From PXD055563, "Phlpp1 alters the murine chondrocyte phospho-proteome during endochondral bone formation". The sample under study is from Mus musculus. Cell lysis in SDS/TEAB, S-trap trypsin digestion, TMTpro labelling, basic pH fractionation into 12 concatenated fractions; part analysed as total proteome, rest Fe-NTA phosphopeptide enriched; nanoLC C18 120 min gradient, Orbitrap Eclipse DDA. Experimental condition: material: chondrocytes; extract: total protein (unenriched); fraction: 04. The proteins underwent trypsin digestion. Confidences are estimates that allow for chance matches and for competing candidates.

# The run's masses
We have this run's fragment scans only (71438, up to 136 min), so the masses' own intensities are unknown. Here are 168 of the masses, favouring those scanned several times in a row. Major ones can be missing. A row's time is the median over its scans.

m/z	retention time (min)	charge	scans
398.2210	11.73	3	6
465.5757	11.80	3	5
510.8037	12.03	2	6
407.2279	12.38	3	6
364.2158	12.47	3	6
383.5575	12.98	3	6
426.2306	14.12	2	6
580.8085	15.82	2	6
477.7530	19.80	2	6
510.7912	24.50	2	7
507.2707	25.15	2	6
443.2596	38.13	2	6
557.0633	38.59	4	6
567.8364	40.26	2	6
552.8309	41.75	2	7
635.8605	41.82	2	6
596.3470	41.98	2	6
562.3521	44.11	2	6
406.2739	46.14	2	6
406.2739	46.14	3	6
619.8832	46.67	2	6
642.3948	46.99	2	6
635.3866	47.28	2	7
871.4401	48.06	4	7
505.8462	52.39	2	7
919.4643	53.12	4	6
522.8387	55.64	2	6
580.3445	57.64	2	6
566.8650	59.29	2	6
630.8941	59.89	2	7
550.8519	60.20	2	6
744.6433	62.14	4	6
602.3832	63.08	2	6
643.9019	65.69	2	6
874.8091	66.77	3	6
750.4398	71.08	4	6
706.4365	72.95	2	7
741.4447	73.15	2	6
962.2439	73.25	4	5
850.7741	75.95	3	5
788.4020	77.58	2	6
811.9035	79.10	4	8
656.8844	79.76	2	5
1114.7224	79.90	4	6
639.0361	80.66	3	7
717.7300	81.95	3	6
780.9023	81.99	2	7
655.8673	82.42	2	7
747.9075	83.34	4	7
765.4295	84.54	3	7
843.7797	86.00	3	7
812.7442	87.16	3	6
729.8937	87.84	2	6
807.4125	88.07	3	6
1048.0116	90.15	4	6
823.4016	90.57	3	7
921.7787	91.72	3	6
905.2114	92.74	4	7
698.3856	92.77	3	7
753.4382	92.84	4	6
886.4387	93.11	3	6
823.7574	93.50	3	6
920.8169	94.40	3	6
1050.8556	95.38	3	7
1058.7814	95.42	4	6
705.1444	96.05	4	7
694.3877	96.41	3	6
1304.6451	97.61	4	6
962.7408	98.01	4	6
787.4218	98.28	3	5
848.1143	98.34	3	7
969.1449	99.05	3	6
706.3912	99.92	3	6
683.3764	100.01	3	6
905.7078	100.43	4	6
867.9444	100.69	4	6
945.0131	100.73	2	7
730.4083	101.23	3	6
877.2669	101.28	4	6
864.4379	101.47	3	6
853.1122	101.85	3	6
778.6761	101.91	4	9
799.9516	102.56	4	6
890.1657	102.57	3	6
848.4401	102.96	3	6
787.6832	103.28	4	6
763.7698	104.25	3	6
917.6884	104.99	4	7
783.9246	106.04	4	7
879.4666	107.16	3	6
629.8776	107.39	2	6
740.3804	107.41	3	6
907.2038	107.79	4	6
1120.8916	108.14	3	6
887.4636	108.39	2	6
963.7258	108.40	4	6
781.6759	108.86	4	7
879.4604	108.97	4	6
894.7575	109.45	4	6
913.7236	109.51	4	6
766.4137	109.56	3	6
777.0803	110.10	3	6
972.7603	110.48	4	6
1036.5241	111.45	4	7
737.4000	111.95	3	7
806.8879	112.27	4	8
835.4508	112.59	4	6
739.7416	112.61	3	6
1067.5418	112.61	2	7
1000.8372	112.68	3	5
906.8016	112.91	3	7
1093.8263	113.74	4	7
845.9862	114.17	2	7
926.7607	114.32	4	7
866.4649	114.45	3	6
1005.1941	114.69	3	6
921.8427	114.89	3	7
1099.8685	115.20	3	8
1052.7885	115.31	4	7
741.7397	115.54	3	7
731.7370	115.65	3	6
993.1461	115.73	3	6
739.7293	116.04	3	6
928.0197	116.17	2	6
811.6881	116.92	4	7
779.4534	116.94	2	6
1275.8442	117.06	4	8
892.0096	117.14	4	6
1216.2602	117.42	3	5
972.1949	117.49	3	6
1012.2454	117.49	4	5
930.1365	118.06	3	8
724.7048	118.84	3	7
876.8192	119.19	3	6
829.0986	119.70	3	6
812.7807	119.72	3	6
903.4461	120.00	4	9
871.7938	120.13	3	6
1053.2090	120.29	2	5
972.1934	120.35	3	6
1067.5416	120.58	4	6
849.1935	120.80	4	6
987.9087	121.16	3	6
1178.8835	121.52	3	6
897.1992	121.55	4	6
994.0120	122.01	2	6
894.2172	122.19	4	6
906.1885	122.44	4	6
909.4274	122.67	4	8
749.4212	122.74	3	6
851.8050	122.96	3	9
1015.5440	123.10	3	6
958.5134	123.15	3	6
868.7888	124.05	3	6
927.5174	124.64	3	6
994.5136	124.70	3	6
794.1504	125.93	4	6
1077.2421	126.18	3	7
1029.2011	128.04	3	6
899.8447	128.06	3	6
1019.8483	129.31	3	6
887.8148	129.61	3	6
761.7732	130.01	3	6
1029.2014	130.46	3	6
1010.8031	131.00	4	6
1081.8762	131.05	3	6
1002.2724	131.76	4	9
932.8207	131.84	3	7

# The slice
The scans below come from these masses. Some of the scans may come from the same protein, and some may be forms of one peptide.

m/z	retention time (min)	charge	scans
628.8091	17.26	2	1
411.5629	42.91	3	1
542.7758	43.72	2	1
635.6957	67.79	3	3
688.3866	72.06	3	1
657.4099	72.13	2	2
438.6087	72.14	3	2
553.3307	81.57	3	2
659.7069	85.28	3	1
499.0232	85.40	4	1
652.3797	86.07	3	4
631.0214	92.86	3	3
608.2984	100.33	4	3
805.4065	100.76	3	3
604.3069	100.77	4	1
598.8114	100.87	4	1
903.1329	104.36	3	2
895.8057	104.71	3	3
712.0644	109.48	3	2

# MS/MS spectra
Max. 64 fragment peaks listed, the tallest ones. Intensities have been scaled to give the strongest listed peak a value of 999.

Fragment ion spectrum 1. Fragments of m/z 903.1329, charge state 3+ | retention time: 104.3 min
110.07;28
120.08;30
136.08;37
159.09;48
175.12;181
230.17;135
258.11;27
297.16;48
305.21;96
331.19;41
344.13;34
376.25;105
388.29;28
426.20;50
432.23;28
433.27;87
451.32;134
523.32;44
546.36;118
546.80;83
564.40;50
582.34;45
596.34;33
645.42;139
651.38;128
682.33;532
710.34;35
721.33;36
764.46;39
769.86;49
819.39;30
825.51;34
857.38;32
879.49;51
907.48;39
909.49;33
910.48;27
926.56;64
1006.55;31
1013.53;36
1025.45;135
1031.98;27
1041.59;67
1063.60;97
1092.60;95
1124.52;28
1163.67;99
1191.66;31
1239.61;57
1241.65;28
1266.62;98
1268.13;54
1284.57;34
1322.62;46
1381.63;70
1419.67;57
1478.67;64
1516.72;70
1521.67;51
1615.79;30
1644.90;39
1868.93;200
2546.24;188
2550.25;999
Best candidate: [TMTpro]-GAIVPAQEVPPPTVPMDYSWAR + a sodium ion in place of a proton (+21.982 Da) (site open) - highly likely, 90%
Ions assigned:
m/z 136.08: immonium Y
m/z 159.09: immonium W
m/z 175.12: y1
m/z 297.16: int. PAQ
m/z 305.21: intact tag
m/z 344.13: int. PMD
m/z 432.23: y3
m/z 433.27: b2
m/z 546.36: b3
m/z 645.42: b4
m/z 682.33: y5
m/z 710.34: y12^2
m/z 1025.45: y8
m/z 1031.98: y18^2
m/z 1092.60: b8
m/z 1124.52: y9
m/z 1163.67: a9
m/z 1191.66: b9
m/z 1322.62: y11
m/z 1419.67: y12
m/z 1516.72: y13
m/z 1615.79: y14

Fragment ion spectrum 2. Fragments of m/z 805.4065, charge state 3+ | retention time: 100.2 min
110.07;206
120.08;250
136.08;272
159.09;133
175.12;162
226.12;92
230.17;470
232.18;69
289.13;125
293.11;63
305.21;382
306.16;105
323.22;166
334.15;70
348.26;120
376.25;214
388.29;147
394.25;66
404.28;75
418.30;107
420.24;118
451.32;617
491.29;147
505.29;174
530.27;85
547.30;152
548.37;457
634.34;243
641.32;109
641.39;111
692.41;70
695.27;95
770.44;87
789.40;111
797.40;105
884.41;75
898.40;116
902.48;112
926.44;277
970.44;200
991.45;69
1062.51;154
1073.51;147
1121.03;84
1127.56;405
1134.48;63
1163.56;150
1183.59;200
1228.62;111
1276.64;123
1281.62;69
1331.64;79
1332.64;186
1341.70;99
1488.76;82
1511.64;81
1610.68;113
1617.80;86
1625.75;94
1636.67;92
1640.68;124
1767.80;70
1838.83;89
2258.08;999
Best candidate: [TMTpro]-AEEYEFLTPMEEAPK[TMTpro] plus a sodium ion in place of a proton (+21.982 Da), site not determined - highly likely, 90%
Ions assigned:
m/z 120.08: immonium F
m/z 136.08: immonium Y
m/z 305.21: intact tag
m/z 348.26: a1
m/z 376.25: b1
m/z 451.32: y1
m/z 505.29: b2
m/z 548.37: y2
m/z 634.34: b3
m/z 770.44: y4
m/z 797.40: b4
m/z 926.44: b5
m/z 1073.51: b6
m/z 1127.56: y7
m/z 1228.62: y8
m/z 1341.70: y9
m/z 1488.76: y10
m/z 1617.80: y11

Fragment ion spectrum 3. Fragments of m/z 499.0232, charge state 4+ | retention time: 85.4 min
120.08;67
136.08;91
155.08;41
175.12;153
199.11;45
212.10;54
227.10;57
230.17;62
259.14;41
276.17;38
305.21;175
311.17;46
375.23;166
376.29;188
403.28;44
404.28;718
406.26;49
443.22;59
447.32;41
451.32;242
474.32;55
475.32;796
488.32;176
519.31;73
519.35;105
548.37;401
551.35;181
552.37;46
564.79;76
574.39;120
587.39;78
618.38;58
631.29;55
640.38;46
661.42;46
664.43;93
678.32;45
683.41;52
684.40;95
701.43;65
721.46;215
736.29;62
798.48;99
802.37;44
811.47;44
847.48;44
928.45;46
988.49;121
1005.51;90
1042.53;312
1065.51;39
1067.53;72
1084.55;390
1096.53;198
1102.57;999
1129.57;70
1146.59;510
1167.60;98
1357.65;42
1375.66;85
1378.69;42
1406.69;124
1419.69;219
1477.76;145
Best candidate: unidentified

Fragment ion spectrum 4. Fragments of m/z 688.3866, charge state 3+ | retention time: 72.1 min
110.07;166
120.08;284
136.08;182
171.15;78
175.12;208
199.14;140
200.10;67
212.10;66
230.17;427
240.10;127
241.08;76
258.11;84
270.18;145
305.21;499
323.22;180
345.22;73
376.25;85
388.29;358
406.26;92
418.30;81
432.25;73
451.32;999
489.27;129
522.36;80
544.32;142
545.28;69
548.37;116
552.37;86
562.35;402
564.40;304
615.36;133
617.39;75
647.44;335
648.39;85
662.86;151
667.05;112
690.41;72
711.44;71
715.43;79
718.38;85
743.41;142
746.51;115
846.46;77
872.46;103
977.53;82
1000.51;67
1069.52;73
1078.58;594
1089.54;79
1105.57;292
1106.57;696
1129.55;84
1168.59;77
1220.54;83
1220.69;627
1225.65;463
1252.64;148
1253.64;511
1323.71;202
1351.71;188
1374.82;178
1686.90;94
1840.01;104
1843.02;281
Best candidate: [TMTpro]-RTTAENEFVM[Oxidation]LK[TMTpro] - almost certain, 99%
Ions assigned:
m/z 120.08: immonium F
m/z 305.21: intact tag
m/z 432.25: b5^2
m/z 451.32: y1
m/z 489.27: b6^2
m/z 545.28: b7-NH3^2
m/z 564.40: y2
m/z 647.44: y3-CH4SO
m/z 667.05: parent-CH4SO^3
m/z 711.44: y3
m/z 746.51: y4-CH4SO
m/z 846.46: b5-NH3
m/z 977.53: b6
m/z 1078.58: a7
m/z 1089.54: b7-NH3
m/z 1106.57: b7
m/z 1225.65: a8
m/z 1253.64: b8

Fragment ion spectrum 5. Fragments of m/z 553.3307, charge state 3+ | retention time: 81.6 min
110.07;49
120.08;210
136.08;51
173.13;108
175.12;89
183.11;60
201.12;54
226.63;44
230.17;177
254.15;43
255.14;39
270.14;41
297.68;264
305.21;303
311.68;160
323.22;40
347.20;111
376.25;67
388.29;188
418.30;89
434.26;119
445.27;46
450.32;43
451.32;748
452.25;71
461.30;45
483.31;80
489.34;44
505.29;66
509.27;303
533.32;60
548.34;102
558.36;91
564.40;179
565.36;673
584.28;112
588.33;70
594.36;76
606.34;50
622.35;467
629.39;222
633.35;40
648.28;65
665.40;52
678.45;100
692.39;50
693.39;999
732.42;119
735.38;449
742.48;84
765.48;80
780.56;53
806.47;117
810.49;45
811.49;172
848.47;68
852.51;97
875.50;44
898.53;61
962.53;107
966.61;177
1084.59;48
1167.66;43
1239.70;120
Best candidate: [TMTpro]-M[Oxidation]GLALSSLNK[TMTpro] - almost certain, 99%
Ions assigned:
m/z 173.13: int. LS-CO
m/z 183.11: int. LS-H2O
m/z 201.12: int. LS
m/z 305.21: intact tag
m/z 445.27: b2-CH4SO
m/z 451.32: y1
m/z 452.25: b1
m/z 509.27: b2
m/z 548.34: y2-NH3
m/z 558.36: b3-CH4SO
m/z 565.36: y2
m/z 594.36: a3
m/z 622.35: b3
m/z 629.39: b4-CH4SO
m/z 665.40: a4
m/z 678.45: y3
m/z 693.39: b4
m/z 742.48: b5-CH4SO
m/z 765.48: y4
m/z 806.47: b5
m/z 852.51: y5
m/z 875.50: b6-H2O
m/z 962.53: b7-H2O

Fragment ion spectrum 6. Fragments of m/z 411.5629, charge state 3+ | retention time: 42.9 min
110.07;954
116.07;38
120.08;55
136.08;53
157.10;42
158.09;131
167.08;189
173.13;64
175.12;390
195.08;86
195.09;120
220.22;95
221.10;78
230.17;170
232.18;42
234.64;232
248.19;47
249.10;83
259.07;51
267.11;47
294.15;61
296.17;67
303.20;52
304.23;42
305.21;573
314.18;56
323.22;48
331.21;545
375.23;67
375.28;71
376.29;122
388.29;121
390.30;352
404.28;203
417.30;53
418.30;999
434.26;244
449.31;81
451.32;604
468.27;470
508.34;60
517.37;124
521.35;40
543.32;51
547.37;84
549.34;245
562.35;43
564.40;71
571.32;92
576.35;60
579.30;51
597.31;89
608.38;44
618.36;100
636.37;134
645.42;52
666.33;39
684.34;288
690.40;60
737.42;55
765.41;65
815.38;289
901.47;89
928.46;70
Best candidate: [TMTpro]-LMSEHGVR - almost certain, 99%
Ions assigned:
m/z 110.07: immonium H
m/z 157.10: int. GV
m/z 158.09: y1-NH3
m/z 175.12: y1
m/z 195.09: int. HG
m/z 234.64: y4^2
m/z 249.10: int. EH-H2O
m/z 267.11: int. EH
m/z 294.15: int. HGV
m/z 305.21: intact tag
m/z 314.18: y3-NH3
m/z 331.21: y3
m/z 390.30: a1
m/z 418.30: b1
m/z 468.27: y4
m/z 521.35: a2
m/z 549.34: b2
m/z 579.30: y5-H2O
m/z 597.31: y5
m/z 608.38: a3
m/z 618.36: b3-H2O
m/z 636.37: b3
m/z 666.33: y6-H2O
m/z 684.34: y6
m/z 737.42: a4
m/z 765.41: b4
m/z 815.38: y7

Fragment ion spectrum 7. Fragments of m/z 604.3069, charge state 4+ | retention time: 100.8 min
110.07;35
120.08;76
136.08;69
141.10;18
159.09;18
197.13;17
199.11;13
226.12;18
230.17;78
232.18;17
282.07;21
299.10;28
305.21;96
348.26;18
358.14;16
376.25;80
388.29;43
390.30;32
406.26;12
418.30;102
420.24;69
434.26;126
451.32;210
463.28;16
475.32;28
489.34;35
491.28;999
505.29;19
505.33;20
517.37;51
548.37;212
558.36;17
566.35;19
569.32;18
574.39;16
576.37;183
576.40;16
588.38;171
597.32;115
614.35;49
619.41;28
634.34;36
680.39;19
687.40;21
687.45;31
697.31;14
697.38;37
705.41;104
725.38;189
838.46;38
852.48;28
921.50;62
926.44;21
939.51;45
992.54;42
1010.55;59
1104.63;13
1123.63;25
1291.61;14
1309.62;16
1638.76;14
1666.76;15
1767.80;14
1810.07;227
The same neutral mass as scan 2, at another charge. A modification may sit on another residue here, which would move the fragments between the two sites. Recurring here: scan 2's b1, b2, b3, b5, y1 and y2.
Best candidate: [TMTpro]-AEEYEFLTPMEEAPK[TMTpro] + a sodium ion in place of a proton (+21.982 Da) (site open) - highly likely, 90%
Ions assigned:
m/z 120.08: immonium F
m/z 136.08: immonium Y
m/z 305.21: intact tag
m/z 348.26: a1
m/z 376.25: b1
m/z 451.32: y1
m/z 505.29: b2
m/z 548.37: y2
m/z 619.41: y3
m/z 634.34: b3
m/z 926.44: b5
m/z 1638.76: a11
m/z 1666.76: b11

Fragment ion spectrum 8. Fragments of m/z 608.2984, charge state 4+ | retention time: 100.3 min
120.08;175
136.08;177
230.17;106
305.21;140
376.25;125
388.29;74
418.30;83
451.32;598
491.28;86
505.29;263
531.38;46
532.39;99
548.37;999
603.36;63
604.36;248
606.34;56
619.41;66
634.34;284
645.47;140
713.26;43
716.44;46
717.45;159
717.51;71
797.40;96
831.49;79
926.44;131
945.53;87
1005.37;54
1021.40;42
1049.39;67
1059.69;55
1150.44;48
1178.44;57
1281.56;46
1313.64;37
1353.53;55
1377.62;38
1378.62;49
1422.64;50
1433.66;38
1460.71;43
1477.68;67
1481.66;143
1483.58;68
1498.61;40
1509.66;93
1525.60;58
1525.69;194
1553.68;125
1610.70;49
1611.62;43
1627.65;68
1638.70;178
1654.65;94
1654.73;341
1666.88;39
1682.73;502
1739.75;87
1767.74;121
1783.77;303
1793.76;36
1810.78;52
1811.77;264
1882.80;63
Relative to scan 7, the neutral mass is about 15.97 Da heavier. The peaks in common include scan 7's b1, b2, b3, y1, y2 and y3. Shifted by that mass: that scan's b11 to 1682.73.
Best candidate: [TMTpro]-AEEYEFLTPMEEAPK[TMTpro] with a calcium ion in place of two protons (+37.947 Da) (unlocalised) - highly likely, 90%
Ions assigned:
m/z 120.08: immonium F
m/z 136.08: immonium Y
m/z 305.21: intact tag
m/z 376.25: b1
m/z 451.32: y1
m/z 505.29: b2
m/z 548.37: y2
m/z 606.34: a3
m/z 619.41: y3
m/z 634.34: b3
m/z 797.40: b4
m/z 1422.64: b9
m/z 1525.69: a10
m/z 1553.68: b10
m/z 1654.73: a11
m/z 1682.73: b11
m/z 1783.77: a12
m/z 1793.76: b12-H2O
m/z 1811.77: b12
m/z 1882.80: b13

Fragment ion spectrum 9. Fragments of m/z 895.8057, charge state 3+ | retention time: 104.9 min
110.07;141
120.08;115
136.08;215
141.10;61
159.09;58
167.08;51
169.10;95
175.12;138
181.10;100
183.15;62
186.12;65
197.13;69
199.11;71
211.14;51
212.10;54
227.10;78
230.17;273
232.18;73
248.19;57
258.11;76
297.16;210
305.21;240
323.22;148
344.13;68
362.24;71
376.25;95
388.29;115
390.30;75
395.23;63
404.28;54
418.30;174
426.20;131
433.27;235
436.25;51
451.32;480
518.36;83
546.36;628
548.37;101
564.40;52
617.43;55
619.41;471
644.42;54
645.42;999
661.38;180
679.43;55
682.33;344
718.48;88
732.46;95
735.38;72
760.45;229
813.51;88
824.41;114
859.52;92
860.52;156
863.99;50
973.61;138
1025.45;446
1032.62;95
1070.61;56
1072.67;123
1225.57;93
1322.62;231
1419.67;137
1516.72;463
Relative to scan 1, the neutral mass is about 21.98 Da lighter. The peaks in common include that scan's b3, b4, y1, y5, y8, y11, y12 and y13. Shifted by that mass: scan 1's b8 to 1070.61.
Best candidate: [TMTpro]-GAIVPAQEVPPPTVPMDYSWAR - almost certain, 99%
Ions assigned:
m/z 136.08: immonium Y
m/z 141.10: int. PA-CO
m/z 159.09: immonium W
m/z 169.10: int. PA
m/z 175.12: y1
m/z 181.10: int. PT-H2O
m/z 197.13: int. VP
m/z 199.11: int. PT
m/z 258.11: int. QE
m/z 297.16: int. PAQ
m/z 305.21: intact tag
m/z 344.13: int. PMD
m/z 362.24: b1
m/z 395.23: int. PPTV
m/z 426.20: int. PAQE
m/z 433.27: b2
m/z 518.36: a3
m/z 546.36: b3
m/z 617.43: a4
m/z 645.42: b4
m/z 682.33: y5
m/z 813.51: b6
m/z 1025.45: y8
m/z 1070.61: b8
m/z 1225.57: y10
m/z 1322.62: y11
m/z 1419.67: y12
m/z 1516.72: y13

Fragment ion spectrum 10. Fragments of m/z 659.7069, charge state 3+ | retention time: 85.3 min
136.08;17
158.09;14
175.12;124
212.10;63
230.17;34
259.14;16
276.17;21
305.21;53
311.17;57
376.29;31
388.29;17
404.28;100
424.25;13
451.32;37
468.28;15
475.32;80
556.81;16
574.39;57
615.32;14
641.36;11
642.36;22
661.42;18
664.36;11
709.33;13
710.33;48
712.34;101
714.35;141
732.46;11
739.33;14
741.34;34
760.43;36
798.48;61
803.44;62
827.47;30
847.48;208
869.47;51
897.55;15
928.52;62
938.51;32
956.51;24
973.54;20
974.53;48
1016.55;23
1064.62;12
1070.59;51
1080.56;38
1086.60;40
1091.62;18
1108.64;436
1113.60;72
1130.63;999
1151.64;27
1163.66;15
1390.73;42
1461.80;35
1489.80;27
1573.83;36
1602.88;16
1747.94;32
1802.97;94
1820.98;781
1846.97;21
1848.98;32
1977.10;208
Best candidate: [TMTpro]-VAVSADPNVPNVIVTR and a sodium ion in place of a proton (+21.982 Da), position not fixed by the fragments - highly likely, 90%
Ions assigned:
m/z 158.09: y1-NH3
m/z 175.12: y1
m/z 259.14: y2-NH3
m/z 276.17: y2
m/z 305.21: intact tag
m/z 311.17: int. PNV
m/z 376.29: a1
m/z 404.28: b1
m/z 424.25: int. PNVI
m/z 475.32: b2
m/z 574.39: b3
m/z 661.42: b4
m/z 732.46: b5
m/z 798.48: y7
m/z 869.47: b6
m/z 897.55: y8
m/z 1080.56: b8
m/z 1091.62: y10-NH3
m/z 1108.64: y10
m/z 1390.73: b11
m/z 1461.80: a12
m/z 1489.80: b12
m/z 1573.83: y15
m/z 1602.88: b13
m/z 1977.10: parent

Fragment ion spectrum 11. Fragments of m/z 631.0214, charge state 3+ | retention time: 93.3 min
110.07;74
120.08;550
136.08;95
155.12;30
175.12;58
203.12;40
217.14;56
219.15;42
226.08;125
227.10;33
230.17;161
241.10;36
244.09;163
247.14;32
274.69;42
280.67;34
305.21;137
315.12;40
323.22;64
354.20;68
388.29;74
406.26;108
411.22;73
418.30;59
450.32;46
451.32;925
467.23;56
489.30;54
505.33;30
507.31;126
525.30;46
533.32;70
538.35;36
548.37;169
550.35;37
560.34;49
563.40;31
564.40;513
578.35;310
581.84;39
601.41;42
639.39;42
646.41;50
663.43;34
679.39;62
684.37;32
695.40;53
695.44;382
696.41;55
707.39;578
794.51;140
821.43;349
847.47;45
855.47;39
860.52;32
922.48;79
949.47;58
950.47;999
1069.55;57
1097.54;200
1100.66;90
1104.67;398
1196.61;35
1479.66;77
Best candidate: [TMTpro]-TTAENEFVMLK[TMTpro] - almost certain, 99%
Ions assigned:
m/z 120.08: immonium F
m/z 219.15: int. FV-CO
m/z 226.08: int. EN-H2O
m/z 244.09: int. EN
m/z 247.14: int. FV
m/z 305.21: intact tag
m/z 406.26: b1
m/z 451.32: y1
m/z 489.30: b2-H2O
m/z 507.31: b2
m/z 550.35: a3
m/z 560.34: b3-H2O
m/z 564.40: y2
m/z 578.35: b3
m/z 679.39: a4
m/z 695.44: y3
m/z 707.39: b4
m/z 794.51: y4
m/z 821.43: b5
m/z 922.48: a6
m/z 950.47: b6
m/z 1069.55: a7
m/z 1097.54: b7
m/z 1196.61: b8

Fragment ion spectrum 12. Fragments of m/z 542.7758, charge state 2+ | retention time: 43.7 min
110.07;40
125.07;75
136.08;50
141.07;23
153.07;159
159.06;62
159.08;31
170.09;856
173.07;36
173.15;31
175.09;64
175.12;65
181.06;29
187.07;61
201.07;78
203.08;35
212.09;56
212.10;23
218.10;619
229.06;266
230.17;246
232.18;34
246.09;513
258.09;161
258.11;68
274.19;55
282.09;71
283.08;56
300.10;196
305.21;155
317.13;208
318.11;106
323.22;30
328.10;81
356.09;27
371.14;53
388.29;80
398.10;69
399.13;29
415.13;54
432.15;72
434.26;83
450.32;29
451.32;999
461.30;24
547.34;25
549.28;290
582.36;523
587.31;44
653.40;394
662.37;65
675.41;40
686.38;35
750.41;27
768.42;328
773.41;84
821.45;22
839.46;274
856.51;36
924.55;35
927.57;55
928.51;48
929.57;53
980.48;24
Best candidate: NMADAMK[TMTpro] - almost certain, 98%
Ions assigned:
m/z 159.08: int. AD-CO
m/z 175.09: int. MA-CO
m/z 187.07: int. AD
m/z 203.08: int. MA
m/z 218.10: a2
m/z 229.06: b2-NH3
m/z 246.09: b2
m/z 258.11: int. ADA
m/z 300.10: b3-NH3
m/z 305.21: intact tag
m/z 317.13: b3
m/z 318.11: int. MAD
m/z 415.13: b4-NH3
m/z 432.15: b4
m/z 451.32: y1
m/z 582.36: y2
m/z 653.40: y3
m/z 750.41: y4-H2O
m/z 768.42: y4
m/z 821.45: y5-H2O
m/z 839.46: y5

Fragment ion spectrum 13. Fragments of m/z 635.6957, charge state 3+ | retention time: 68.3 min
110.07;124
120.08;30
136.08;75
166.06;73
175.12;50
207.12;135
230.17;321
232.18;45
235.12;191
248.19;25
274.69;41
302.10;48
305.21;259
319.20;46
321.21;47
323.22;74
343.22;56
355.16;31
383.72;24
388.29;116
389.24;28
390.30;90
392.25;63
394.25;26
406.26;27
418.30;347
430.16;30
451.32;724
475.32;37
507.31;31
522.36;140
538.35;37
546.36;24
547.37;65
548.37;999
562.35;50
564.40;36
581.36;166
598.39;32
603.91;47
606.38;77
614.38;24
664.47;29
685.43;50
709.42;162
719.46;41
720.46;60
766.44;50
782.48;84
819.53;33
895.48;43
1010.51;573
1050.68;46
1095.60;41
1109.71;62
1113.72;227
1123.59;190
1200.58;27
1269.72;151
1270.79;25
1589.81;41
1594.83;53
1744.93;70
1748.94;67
Best candidate: [TMTpro]-IYQGEDLPHPK[TMTpro] - almost certain, 99%
Ions assigned:
m/z 110.07: immonium H
m/z 136.08: immonium Y
m/z 207.12: int. PH-CO
m/z 235.12: int. PH
m/z 274.69: y2^2
m/z 302.10: int. GED
m/z 305.21: intact tag
m/z 343.22: y3^2
m/z 390.30: a1
m/z 418.30: b1
m/z 430.16: int. QGED
m/z 451.32: y1
m/z 548.37: y2
m/z 581.36: b2
m/z 685.43: y3
m/z 709.42: b3
m/z 766.44: b4
m/z 782.48: y4
m/z 895.48: b5
m/z 1010.51: b6
m/z 1095.60: a7
m/z 1123.59: b7

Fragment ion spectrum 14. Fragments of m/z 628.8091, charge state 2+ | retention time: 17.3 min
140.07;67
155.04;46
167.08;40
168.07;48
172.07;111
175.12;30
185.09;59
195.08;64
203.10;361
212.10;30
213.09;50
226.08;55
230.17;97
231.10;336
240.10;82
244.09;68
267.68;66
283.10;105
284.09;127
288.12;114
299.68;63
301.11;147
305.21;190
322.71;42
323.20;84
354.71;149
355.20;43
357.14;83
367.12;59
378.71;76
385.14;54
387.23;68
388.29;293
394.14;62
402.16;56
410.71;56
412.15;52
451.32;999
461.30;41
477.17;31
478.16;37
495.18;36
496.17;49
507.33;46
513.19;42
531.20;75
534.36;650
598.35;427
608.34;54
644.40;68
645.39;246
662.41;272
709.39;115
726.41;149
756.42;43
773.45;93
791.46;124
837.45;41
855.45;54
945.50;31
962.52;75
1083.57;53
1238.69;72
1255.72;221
Best candidate: TEGNEQM[Oxidation]K[TMTpro] - almost certain, 99%
Ions assigned:
m/z 203.10: a2
m/z 213.09: b2-H2O
m/z 231.10: b2
m/z 283.10: int. EGN-H2O
m/z 288.12: b3
m/z 301.11: int. EGN
m/z 305.21: intact tag
m/z 385.14: b4-NH3
m/z 402.16: b4
m/z 451.32: y1
m/z 513.19: b5-H2O
m/z 531.20: b5
m/z 534.36: y2-CH4SO
m/z 598.35: y2
m/z 662.41: y3-CH4SO
m/z 709.39: y3-NH3
m/z 726.41: y3
m/z 791.46: y4-CH4SO
m/z 837.45: y4-H2O
m/z 855.45: y4
m/z 962.52: y6-CH4SO

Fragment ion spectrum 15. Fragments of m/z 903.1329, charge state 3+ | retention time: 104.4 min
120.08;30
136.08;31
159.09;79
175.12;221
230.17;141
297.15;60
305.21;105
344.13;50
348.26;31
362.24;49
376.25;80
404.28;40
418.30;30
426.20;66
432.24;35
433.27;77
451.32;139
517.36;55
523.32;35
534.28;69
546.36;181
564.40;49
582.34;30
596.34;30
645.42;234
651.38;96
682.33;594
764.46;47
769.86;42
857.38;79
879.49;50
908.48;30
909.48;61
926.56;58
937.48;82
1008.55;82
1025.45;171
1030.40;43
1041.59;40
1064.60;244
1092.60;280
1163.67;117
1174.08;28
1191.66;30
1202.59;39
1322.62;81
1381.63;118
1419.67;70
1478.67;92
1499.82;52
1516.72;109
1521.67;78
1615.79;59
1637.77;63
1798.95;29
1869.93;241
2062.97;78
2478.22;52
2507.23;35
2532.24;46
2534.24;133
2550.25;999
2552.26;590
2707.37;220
Same precursor as scan 1 and at about the same time. Shared peaks include that scan's y1, y3, y5, y8, y11, y12, y13 and y14.
Best candidate: [TMTpro]-GAIVPAQEVPPPTVPMDYSWAR, carrying a sodium ion in place of a proton (+21.982 Da) at an undetermined site - highly likely, 90%
Ions assigned:
m/z 136.08: immonium Y
m/z 159.09: immonium W
m/z 175.12: y1
m/z 297.15: int. PAQ
m/z 305.21: intact tag
m/z 344.13: int. PMD
m/z 362.24: b1
m/z 432.24: y3
m/z 433.27: b2
m/z 546.36: b3
m/z 645.42: b4
m/z 682.33: y5
m/z 1025.45: y8
m/z 1064.60: a8
m/z 1092.60: b8
m/z 1163.67: a9
m/z 1191.66: b9
m/z 1322.62: y11
m/z 1419.67: y12
m/z 1516.72: y13
m/z 1615.79: y14
m/z 2062.97: y18
m/z 2707.37: parent

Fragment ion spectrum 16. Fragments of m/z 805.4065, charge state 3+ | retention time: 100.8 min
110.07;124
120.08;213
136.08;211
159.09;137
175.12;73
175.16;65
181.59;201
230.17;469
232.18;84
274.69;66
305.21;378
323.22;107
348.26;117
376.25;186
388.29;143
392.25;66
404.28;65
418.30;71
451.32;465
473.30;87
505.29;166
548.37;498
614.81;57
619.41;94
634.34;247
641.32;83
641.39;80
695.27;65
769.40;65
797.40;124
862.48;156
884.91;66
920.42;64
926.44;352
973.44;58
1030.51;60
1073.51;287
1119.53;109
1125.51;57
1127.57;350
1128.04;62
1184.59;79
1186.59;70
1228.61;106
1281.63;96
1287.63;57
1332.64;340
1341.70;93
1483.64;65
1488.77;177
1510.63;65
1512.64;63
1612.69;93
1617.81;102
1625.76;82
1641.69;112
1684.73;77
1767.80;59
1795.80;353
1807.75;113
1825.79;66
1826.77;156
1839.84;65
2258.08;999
Same precursor as scan 2. Shared peaks include scan 2's b6, y1, y2, y7, y8, y9, y10 and y11.
Best candidate: [TMTpro]-AEEYEFLTPMEEAPK[TMTpro] with a sodium ion in place of a proton (+21.982 Da); the site is not settled - highly likely, 90%
Ions assigned:
m/z 120.08: immonium F
m/z 136.08: immonium Y
m/z 274.69: y2^2
m/z 305.21: intact tag
m/z 348.26: a1
m/z 376.25: b1
m/z 451.32: y1
m/z 505.29: b2
m/z 548.37: y2
m/z 614.81: y8^2
m/z 619.41: y3
m/z 634.34: b3
m/z 769.40: a4
m/z 797.40: b4
m/z 926.44: b5
m/z 1030.51: y6
m/z 1073.51: b6
m/z 1127.57: y7
m/z 1186.59: b7
m/z 1228.61: y8
m/z 1341.70: y9
m/z 1488.77: y10
m/z 1617.81: y11
m/z 1767.80: a12
m/z 1795.80: b12

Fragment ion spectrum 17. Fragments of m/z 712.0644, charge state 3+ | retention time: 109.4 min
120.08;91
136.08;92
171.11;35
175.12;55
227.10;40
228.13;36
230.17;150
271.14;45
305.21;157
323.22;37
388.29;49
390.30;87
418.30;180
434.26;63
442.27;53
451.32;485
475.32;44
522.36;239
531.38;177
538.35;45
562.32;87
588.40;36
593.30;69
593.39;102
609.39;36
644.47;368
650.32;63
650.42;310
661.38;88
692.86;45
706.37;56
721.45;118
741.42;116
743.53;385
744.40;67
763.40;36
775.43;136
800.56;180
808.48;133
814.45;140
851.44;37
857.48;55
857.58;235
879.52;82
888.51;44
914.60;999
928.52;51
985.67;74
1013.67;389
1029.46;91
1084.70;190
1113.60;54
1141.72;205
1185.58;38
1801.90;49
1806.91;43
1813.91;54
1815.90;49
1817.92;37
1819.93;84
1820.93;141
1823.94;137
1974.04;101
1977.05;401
Best candidate: [TMTpro]-IGNTGGMLDNILASK[TMTpro], carrying a sodium ion in place of a proton (+21.982 Da) at an undetermined site - about even, 40%; alternatively none of these - about even, 60%
Ions assigned:
m/z 305.21: intact tag
m/z 390.30: a1
m/z 418.30: b1
m/z 451.32: y1
m/z 475.32: b2
m/z 538.35: y2
m/z 609.39: y3
m/z 1185.58: b9

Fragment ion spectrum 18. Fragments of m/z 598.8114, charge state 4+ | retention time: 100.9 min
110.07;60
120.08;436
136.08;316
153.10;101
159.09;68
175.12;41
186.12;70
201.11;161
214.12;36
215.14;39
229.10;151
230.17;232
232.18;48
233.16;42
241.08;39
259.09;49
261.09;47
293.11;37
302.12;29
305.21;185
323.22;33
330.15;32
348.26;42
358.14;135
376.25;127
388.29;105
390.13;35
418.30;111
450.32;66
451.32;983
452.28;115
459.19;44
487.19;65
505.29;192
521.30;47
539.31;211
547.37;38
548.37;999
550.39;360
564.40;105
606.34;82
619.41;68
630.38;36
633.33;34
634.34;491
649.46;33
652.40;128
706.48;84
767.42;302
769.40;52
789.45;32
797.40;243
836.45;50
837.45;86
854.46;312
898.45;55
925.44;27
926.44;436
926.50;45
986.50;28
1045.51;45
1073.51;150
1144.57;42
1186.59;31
Relative to scan 2, the neutral mass is about 21.98 Da lighter. The peaks in common include scan 2's b1, b2, b3, b4, b5, b6, y1 and y2.
Best candidate: [TMTpro]-AEEYEFLTPMEEAPK[TMTpro] - almost certain, 99%
Ions assigned:
m/z 120.08: immonium F
m/z 136.08: immonium Y
m/z 201.11: int. PM-CO
m/z 215.14: int. LT
m/z 229.10: int. PM
m/z 241.08: int. EE-H2O
m/z 259.09: int. EE
m/z 261.09: int. ME
m/z 293.11: int. EY
m/z 305.21: intact tag
m/z 330.15: int. TPM
m/z 348.26: a1
m/z 358.14: int. PME
m/z 376.25: b1
m/z 390.13: int. MEE
m/z 451.32: y1
m/z 459.19: int. TPME
m/z 487.19: int. PMEE
m/z 505.29: b2
m/z 548.37: y2
m/z 606.34: a3
m/z 619.41: y3
m/z 634.34: b3
m/z 769.40: a4
m/z 797.40: b4
m/z 898.45: a5
m/z 926.44: b5
m/z 1045.51: a6
m/z 1073.51: b6
m/z 1186.59: b7
Probably mixed in: [TMTpro]-FSIDSMTGVVK[TMTpro] [z=3] - b2 539.31, y2 550.39, y3 649.46, b3 652.40, y4 706.48, b4 767.42, b5 854.46

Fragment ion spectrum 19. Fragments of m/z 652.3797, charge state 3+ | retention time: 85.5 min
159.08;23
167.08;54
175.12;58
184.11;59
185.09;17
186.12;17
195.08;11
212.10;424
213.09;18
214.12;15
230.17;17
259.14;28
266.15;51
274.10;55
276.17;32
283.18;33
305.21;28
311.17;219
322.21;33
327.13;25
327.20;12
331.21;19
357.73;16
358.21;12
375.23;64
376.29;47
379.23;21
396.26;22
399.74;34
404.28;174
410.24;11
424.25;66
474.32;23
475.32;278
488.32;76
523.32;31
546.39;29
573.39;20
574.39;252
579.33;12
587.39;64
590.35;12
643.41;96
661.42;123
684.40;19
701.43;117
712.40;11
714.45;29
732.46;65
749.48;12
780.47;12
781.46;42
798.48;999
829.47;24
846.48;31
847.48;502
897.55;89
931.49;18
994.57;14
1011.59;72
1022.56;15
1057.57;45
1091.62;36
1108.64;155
Against scan 10, the neutral mass is about 21.98 Da lighter. The peaks in common include that scan's b3, b4, b5, y1, y2, y7, y8 and y10. Shifted by that mass: scan 10's b6 to 847.48.
Best candidate: [TMTpro]-VAVSADPNVPNVIVTR - almost certain, 99%
Ions assigned:
m/z 159.08: int. SA
m/z 175.12: y1
m/z 184.11: int. PN-CO
m/z 185.09: int. DP-CO
m/z 186.12: int. NV-CO
m/z 212.10: int. PN
m/z 213.09: int. DP
m/z 214.12: int. NV
m/z 259.14: y2-NH3
m/z 274.10: int. SAD
m/z 276.17: y2
m/z 305.21: intact tag
m/z 311.17: int. PNV
m/z 327.13: int. DPN
m/z 327.20: int. NVI
m/z 358.21: y3-NH3
m/z 375.23: y3
m/z 376.29: a1
m/z 399.74: y7^2
m/z 404.28: b1
m/z 410.24: int. VPNV
m/z 424.25: int. PNVI
m/z 475.32: b2
m/z 488.32: y4
m/z 523.32: int. PNVIV
m/z 546.39: a3
m/z 574.39: b3
m/z 587.39: y5
m/z 643.41: b4-H2O
m/z 661.42: b4
m/z 684.40: y6-NH3
m/z 701.43: y6
m/z 714.45: b5-H2O
m/z 732.46: b5
m/z 780.47: y7-H2O
m/z 781.46: y7-NH3
m/z 798.48: y7
m/z 829.47: b6-H2O
m/z 847.48: b6
m/z 897.55: y8
m/z 994.57: y9-NH3
m/z 1011.59: y9
m/z 1091.62: y10-NH3
m/z 1108.64: y10

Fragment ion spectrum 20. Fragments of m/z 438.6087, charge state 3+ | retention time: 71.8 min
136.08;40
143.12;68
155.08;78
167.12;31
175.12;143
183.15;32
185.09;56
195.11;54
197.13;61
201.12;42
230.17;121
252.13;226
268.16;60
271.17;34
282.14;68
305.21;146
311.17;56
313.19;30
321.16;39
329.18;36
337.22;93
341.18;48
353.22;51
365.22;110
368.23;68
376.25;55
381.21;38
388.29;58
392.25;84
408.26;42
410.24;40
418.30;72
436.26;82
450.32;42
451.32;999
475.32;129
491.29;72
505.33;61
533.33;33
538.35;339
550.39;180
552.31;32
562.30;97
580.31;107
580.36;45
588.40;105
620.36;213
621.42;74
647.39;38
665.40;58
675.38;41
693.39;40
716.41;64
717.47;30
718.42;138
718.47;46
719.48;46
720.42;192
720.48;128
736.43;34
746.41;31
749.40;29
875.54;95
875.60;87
Best candidate: QSLPPGLAVK[TMTpro] - almost certain, 99%
Ions assigned:
m/z 252.13: int. PPG
m/z 305.21: intact tag
m/z 311.17: b3-H2O
m/z 329.18: b3
m/z 365.22: int. LPPG
m/z 436.26: int. PPGLA
m/z 451.32: y1
m/z 550.39: y2
m/z 552.31: a6
m/z 562.30: b6-H2O
m/z 580.31: b6
m/z 621.42: y3
m/z 665.40: a7
m/z 675.38: b7-H2O
m/z 693.39: b7
m/z 746.41: b8-H2O

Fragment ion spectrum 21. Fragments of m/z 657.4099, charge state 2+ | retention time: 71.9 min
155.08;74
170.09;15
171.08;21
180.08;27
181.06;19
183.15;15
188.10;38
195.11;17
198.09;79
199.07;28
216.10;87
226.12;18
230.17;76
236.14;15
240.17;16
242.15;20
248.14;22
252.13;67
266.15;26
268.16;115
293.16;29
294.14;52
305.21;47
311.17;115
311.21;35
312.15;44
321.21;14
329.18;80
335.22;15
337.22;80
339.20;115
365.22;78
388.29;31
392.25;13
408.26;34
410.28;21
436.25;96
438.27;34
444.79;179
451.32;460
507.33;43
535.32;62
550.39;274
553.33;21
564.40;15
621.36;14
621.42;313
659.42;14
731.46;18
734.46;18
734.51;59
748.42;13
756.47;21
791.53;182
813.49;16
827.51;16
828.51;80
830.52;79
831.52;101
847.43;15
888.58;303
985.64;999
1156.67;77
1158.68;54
The same neutral mass as scan 20, in a different charge state and at about the same time. The peaks in common include that scan's b3, y1, y2 and y3.
Best candidate: QSLPPGLAVK[TMTpro] - almost certain, 99%
Ions assigned:
m/z 155.08: int. PG
m/z 188.10: a2
m/z 195.11: int. PP
m/z 198.09: b2-H2O
m/z 199.07: b2-NH3
m/z 216.10: b2
m/z 242.15: int. GLA
m/z 252.13: int. PPG
m/z 268.16: int. PGL
m/z 305.21: intact tag
m/z 311.17: b3-H2O
m/z 312.15: b3-NH3
m/z 329.18: b3
m/z 339.20: int. PGLA
m/z 365.22: int. LPPG
m/z 436.25: int. PPGLA
m/z 438.27: int. PGLAV
m/z 444.79: y6^2
m/z 451.32: y1
m/z 535.32: int. PPGLAV
m/z 550.39: y2
m/z 621.42: y3
m/z 734.51: y4
m/z 791.53: y5
m/z 888.58: y6
m/z 985.64: y7

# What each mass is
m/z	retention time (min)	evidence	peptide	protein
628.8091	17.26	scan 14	TEGNEQM[Oxidation]K[TMTpro]	Sgta
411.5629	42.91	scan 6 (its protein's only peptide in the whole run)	[TMTpro]-LMSEHGVR	Suclg2 (rests on one peptide)
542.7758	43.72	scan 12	NMADAMK[TMTpro]	Acly
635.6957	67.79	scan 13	[TMTpro]-IYQGEDLPHPK[TMTpro]	Atl3
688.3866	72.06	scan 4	[TMTpro]-RTTAENEFVM[Oxidation]LK[TMTpro]	Krt5 (or a close relative), a contaminant
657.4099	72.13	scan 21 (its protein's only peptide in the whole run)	QSLPPGLAVK[TMTpro]	Rpl38 (rests on one peptide)
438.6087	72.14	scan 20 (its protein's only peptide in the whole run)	QSLPPGLAVK[TMTpro]	Rpl38 (rests on one peptide)
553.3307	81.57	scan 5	[TMTpro]-M[Oxidation]GLALSSLNK[TMTpro]	Sgta
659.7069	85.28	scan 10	[TMTpro]-VAVSADPNVPNVIVTR + a sodium ion in place of a proton (+21.982 Da) (site open)	Arhgdia
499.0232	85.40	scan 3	no label	-
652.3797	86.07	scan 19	[TMTpro]-VAVSADPNVPNVIVTR	Arhgdia
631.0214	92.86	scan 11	[TMTpro]-TTAENEFVMLK[TMTpro]	Krt5 (or a close relative), a contaminant
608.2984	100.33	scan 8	[TMTpro]-AEEYEFLTPMEEAPK[TMTpro] with a calcium ion in place of two protons (+37.947 Da) (unlocalised)	Arhgdia
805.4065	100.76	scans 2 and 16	[TMTpro]-AEEYEFLTPMEEAPK[TMTpro] and a sodium ion in place of a proton (+21.982 Da), position not fixed by the fragments	Arhgdia
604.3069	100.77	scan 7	[TMTpro]-AEEYEFLTPMEEAPK[TMTpro] and a sodium ion in place of a proton (+21.982 Da), position not fixed by the fragments	Arhgdia
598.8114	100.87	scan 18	[TMTpro]-AEEYEFLTPMEEAPK[TMTpro]	Arhgdia
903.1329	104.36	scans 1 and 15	[TMTpro]-GAIVPAQEVPPPTVPMDYSWAR with a sodium ion in place of a proton (+21.982 Da); the site is not settled	Acly
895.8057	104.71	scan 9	[TMTpro]-GAIVPAQEVPPPTVPMDYSWAR	Acly
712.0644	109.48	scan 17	[TMTpro]-IGNTGGMLDNILASK[TMTpro] and a sodium ion in place of a proton (+21.982 Da), position not fixed by the fragments (only a guess)	Acly, if the peptide is right

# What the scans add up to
- Scans 1, 9, 12 and 15: 2 peptides of ATP-citrate synthase (Acly, Q91V92). These scans cover residues 545-551 and 798-819 of its 1091 residues. Scan 17 may belong here too.
- Scans 2, 7, 8, 10, 16, 18 and 19: 2 peptides of Rho GDP-dissociation inhibitor 1 (Arhgdia, Q99PT1). These scans cover residues 59-74 and 153-167 of its 204 residues.
- Scans 4 and 11: 2 peptides of Keratin, type II cytoskeletal 5 (Krt5, Q922U2), a common contaminant. These scans cover residues 259-270 of its 580 residues.
- Scans 5 and 14: 2 peptides of Small glutamine-rich tetratricopeptide repeat-containing protein alpha (Sgta, Q8BJU0). These scans cover residues 97-104 and 166-175 of its 315 residues.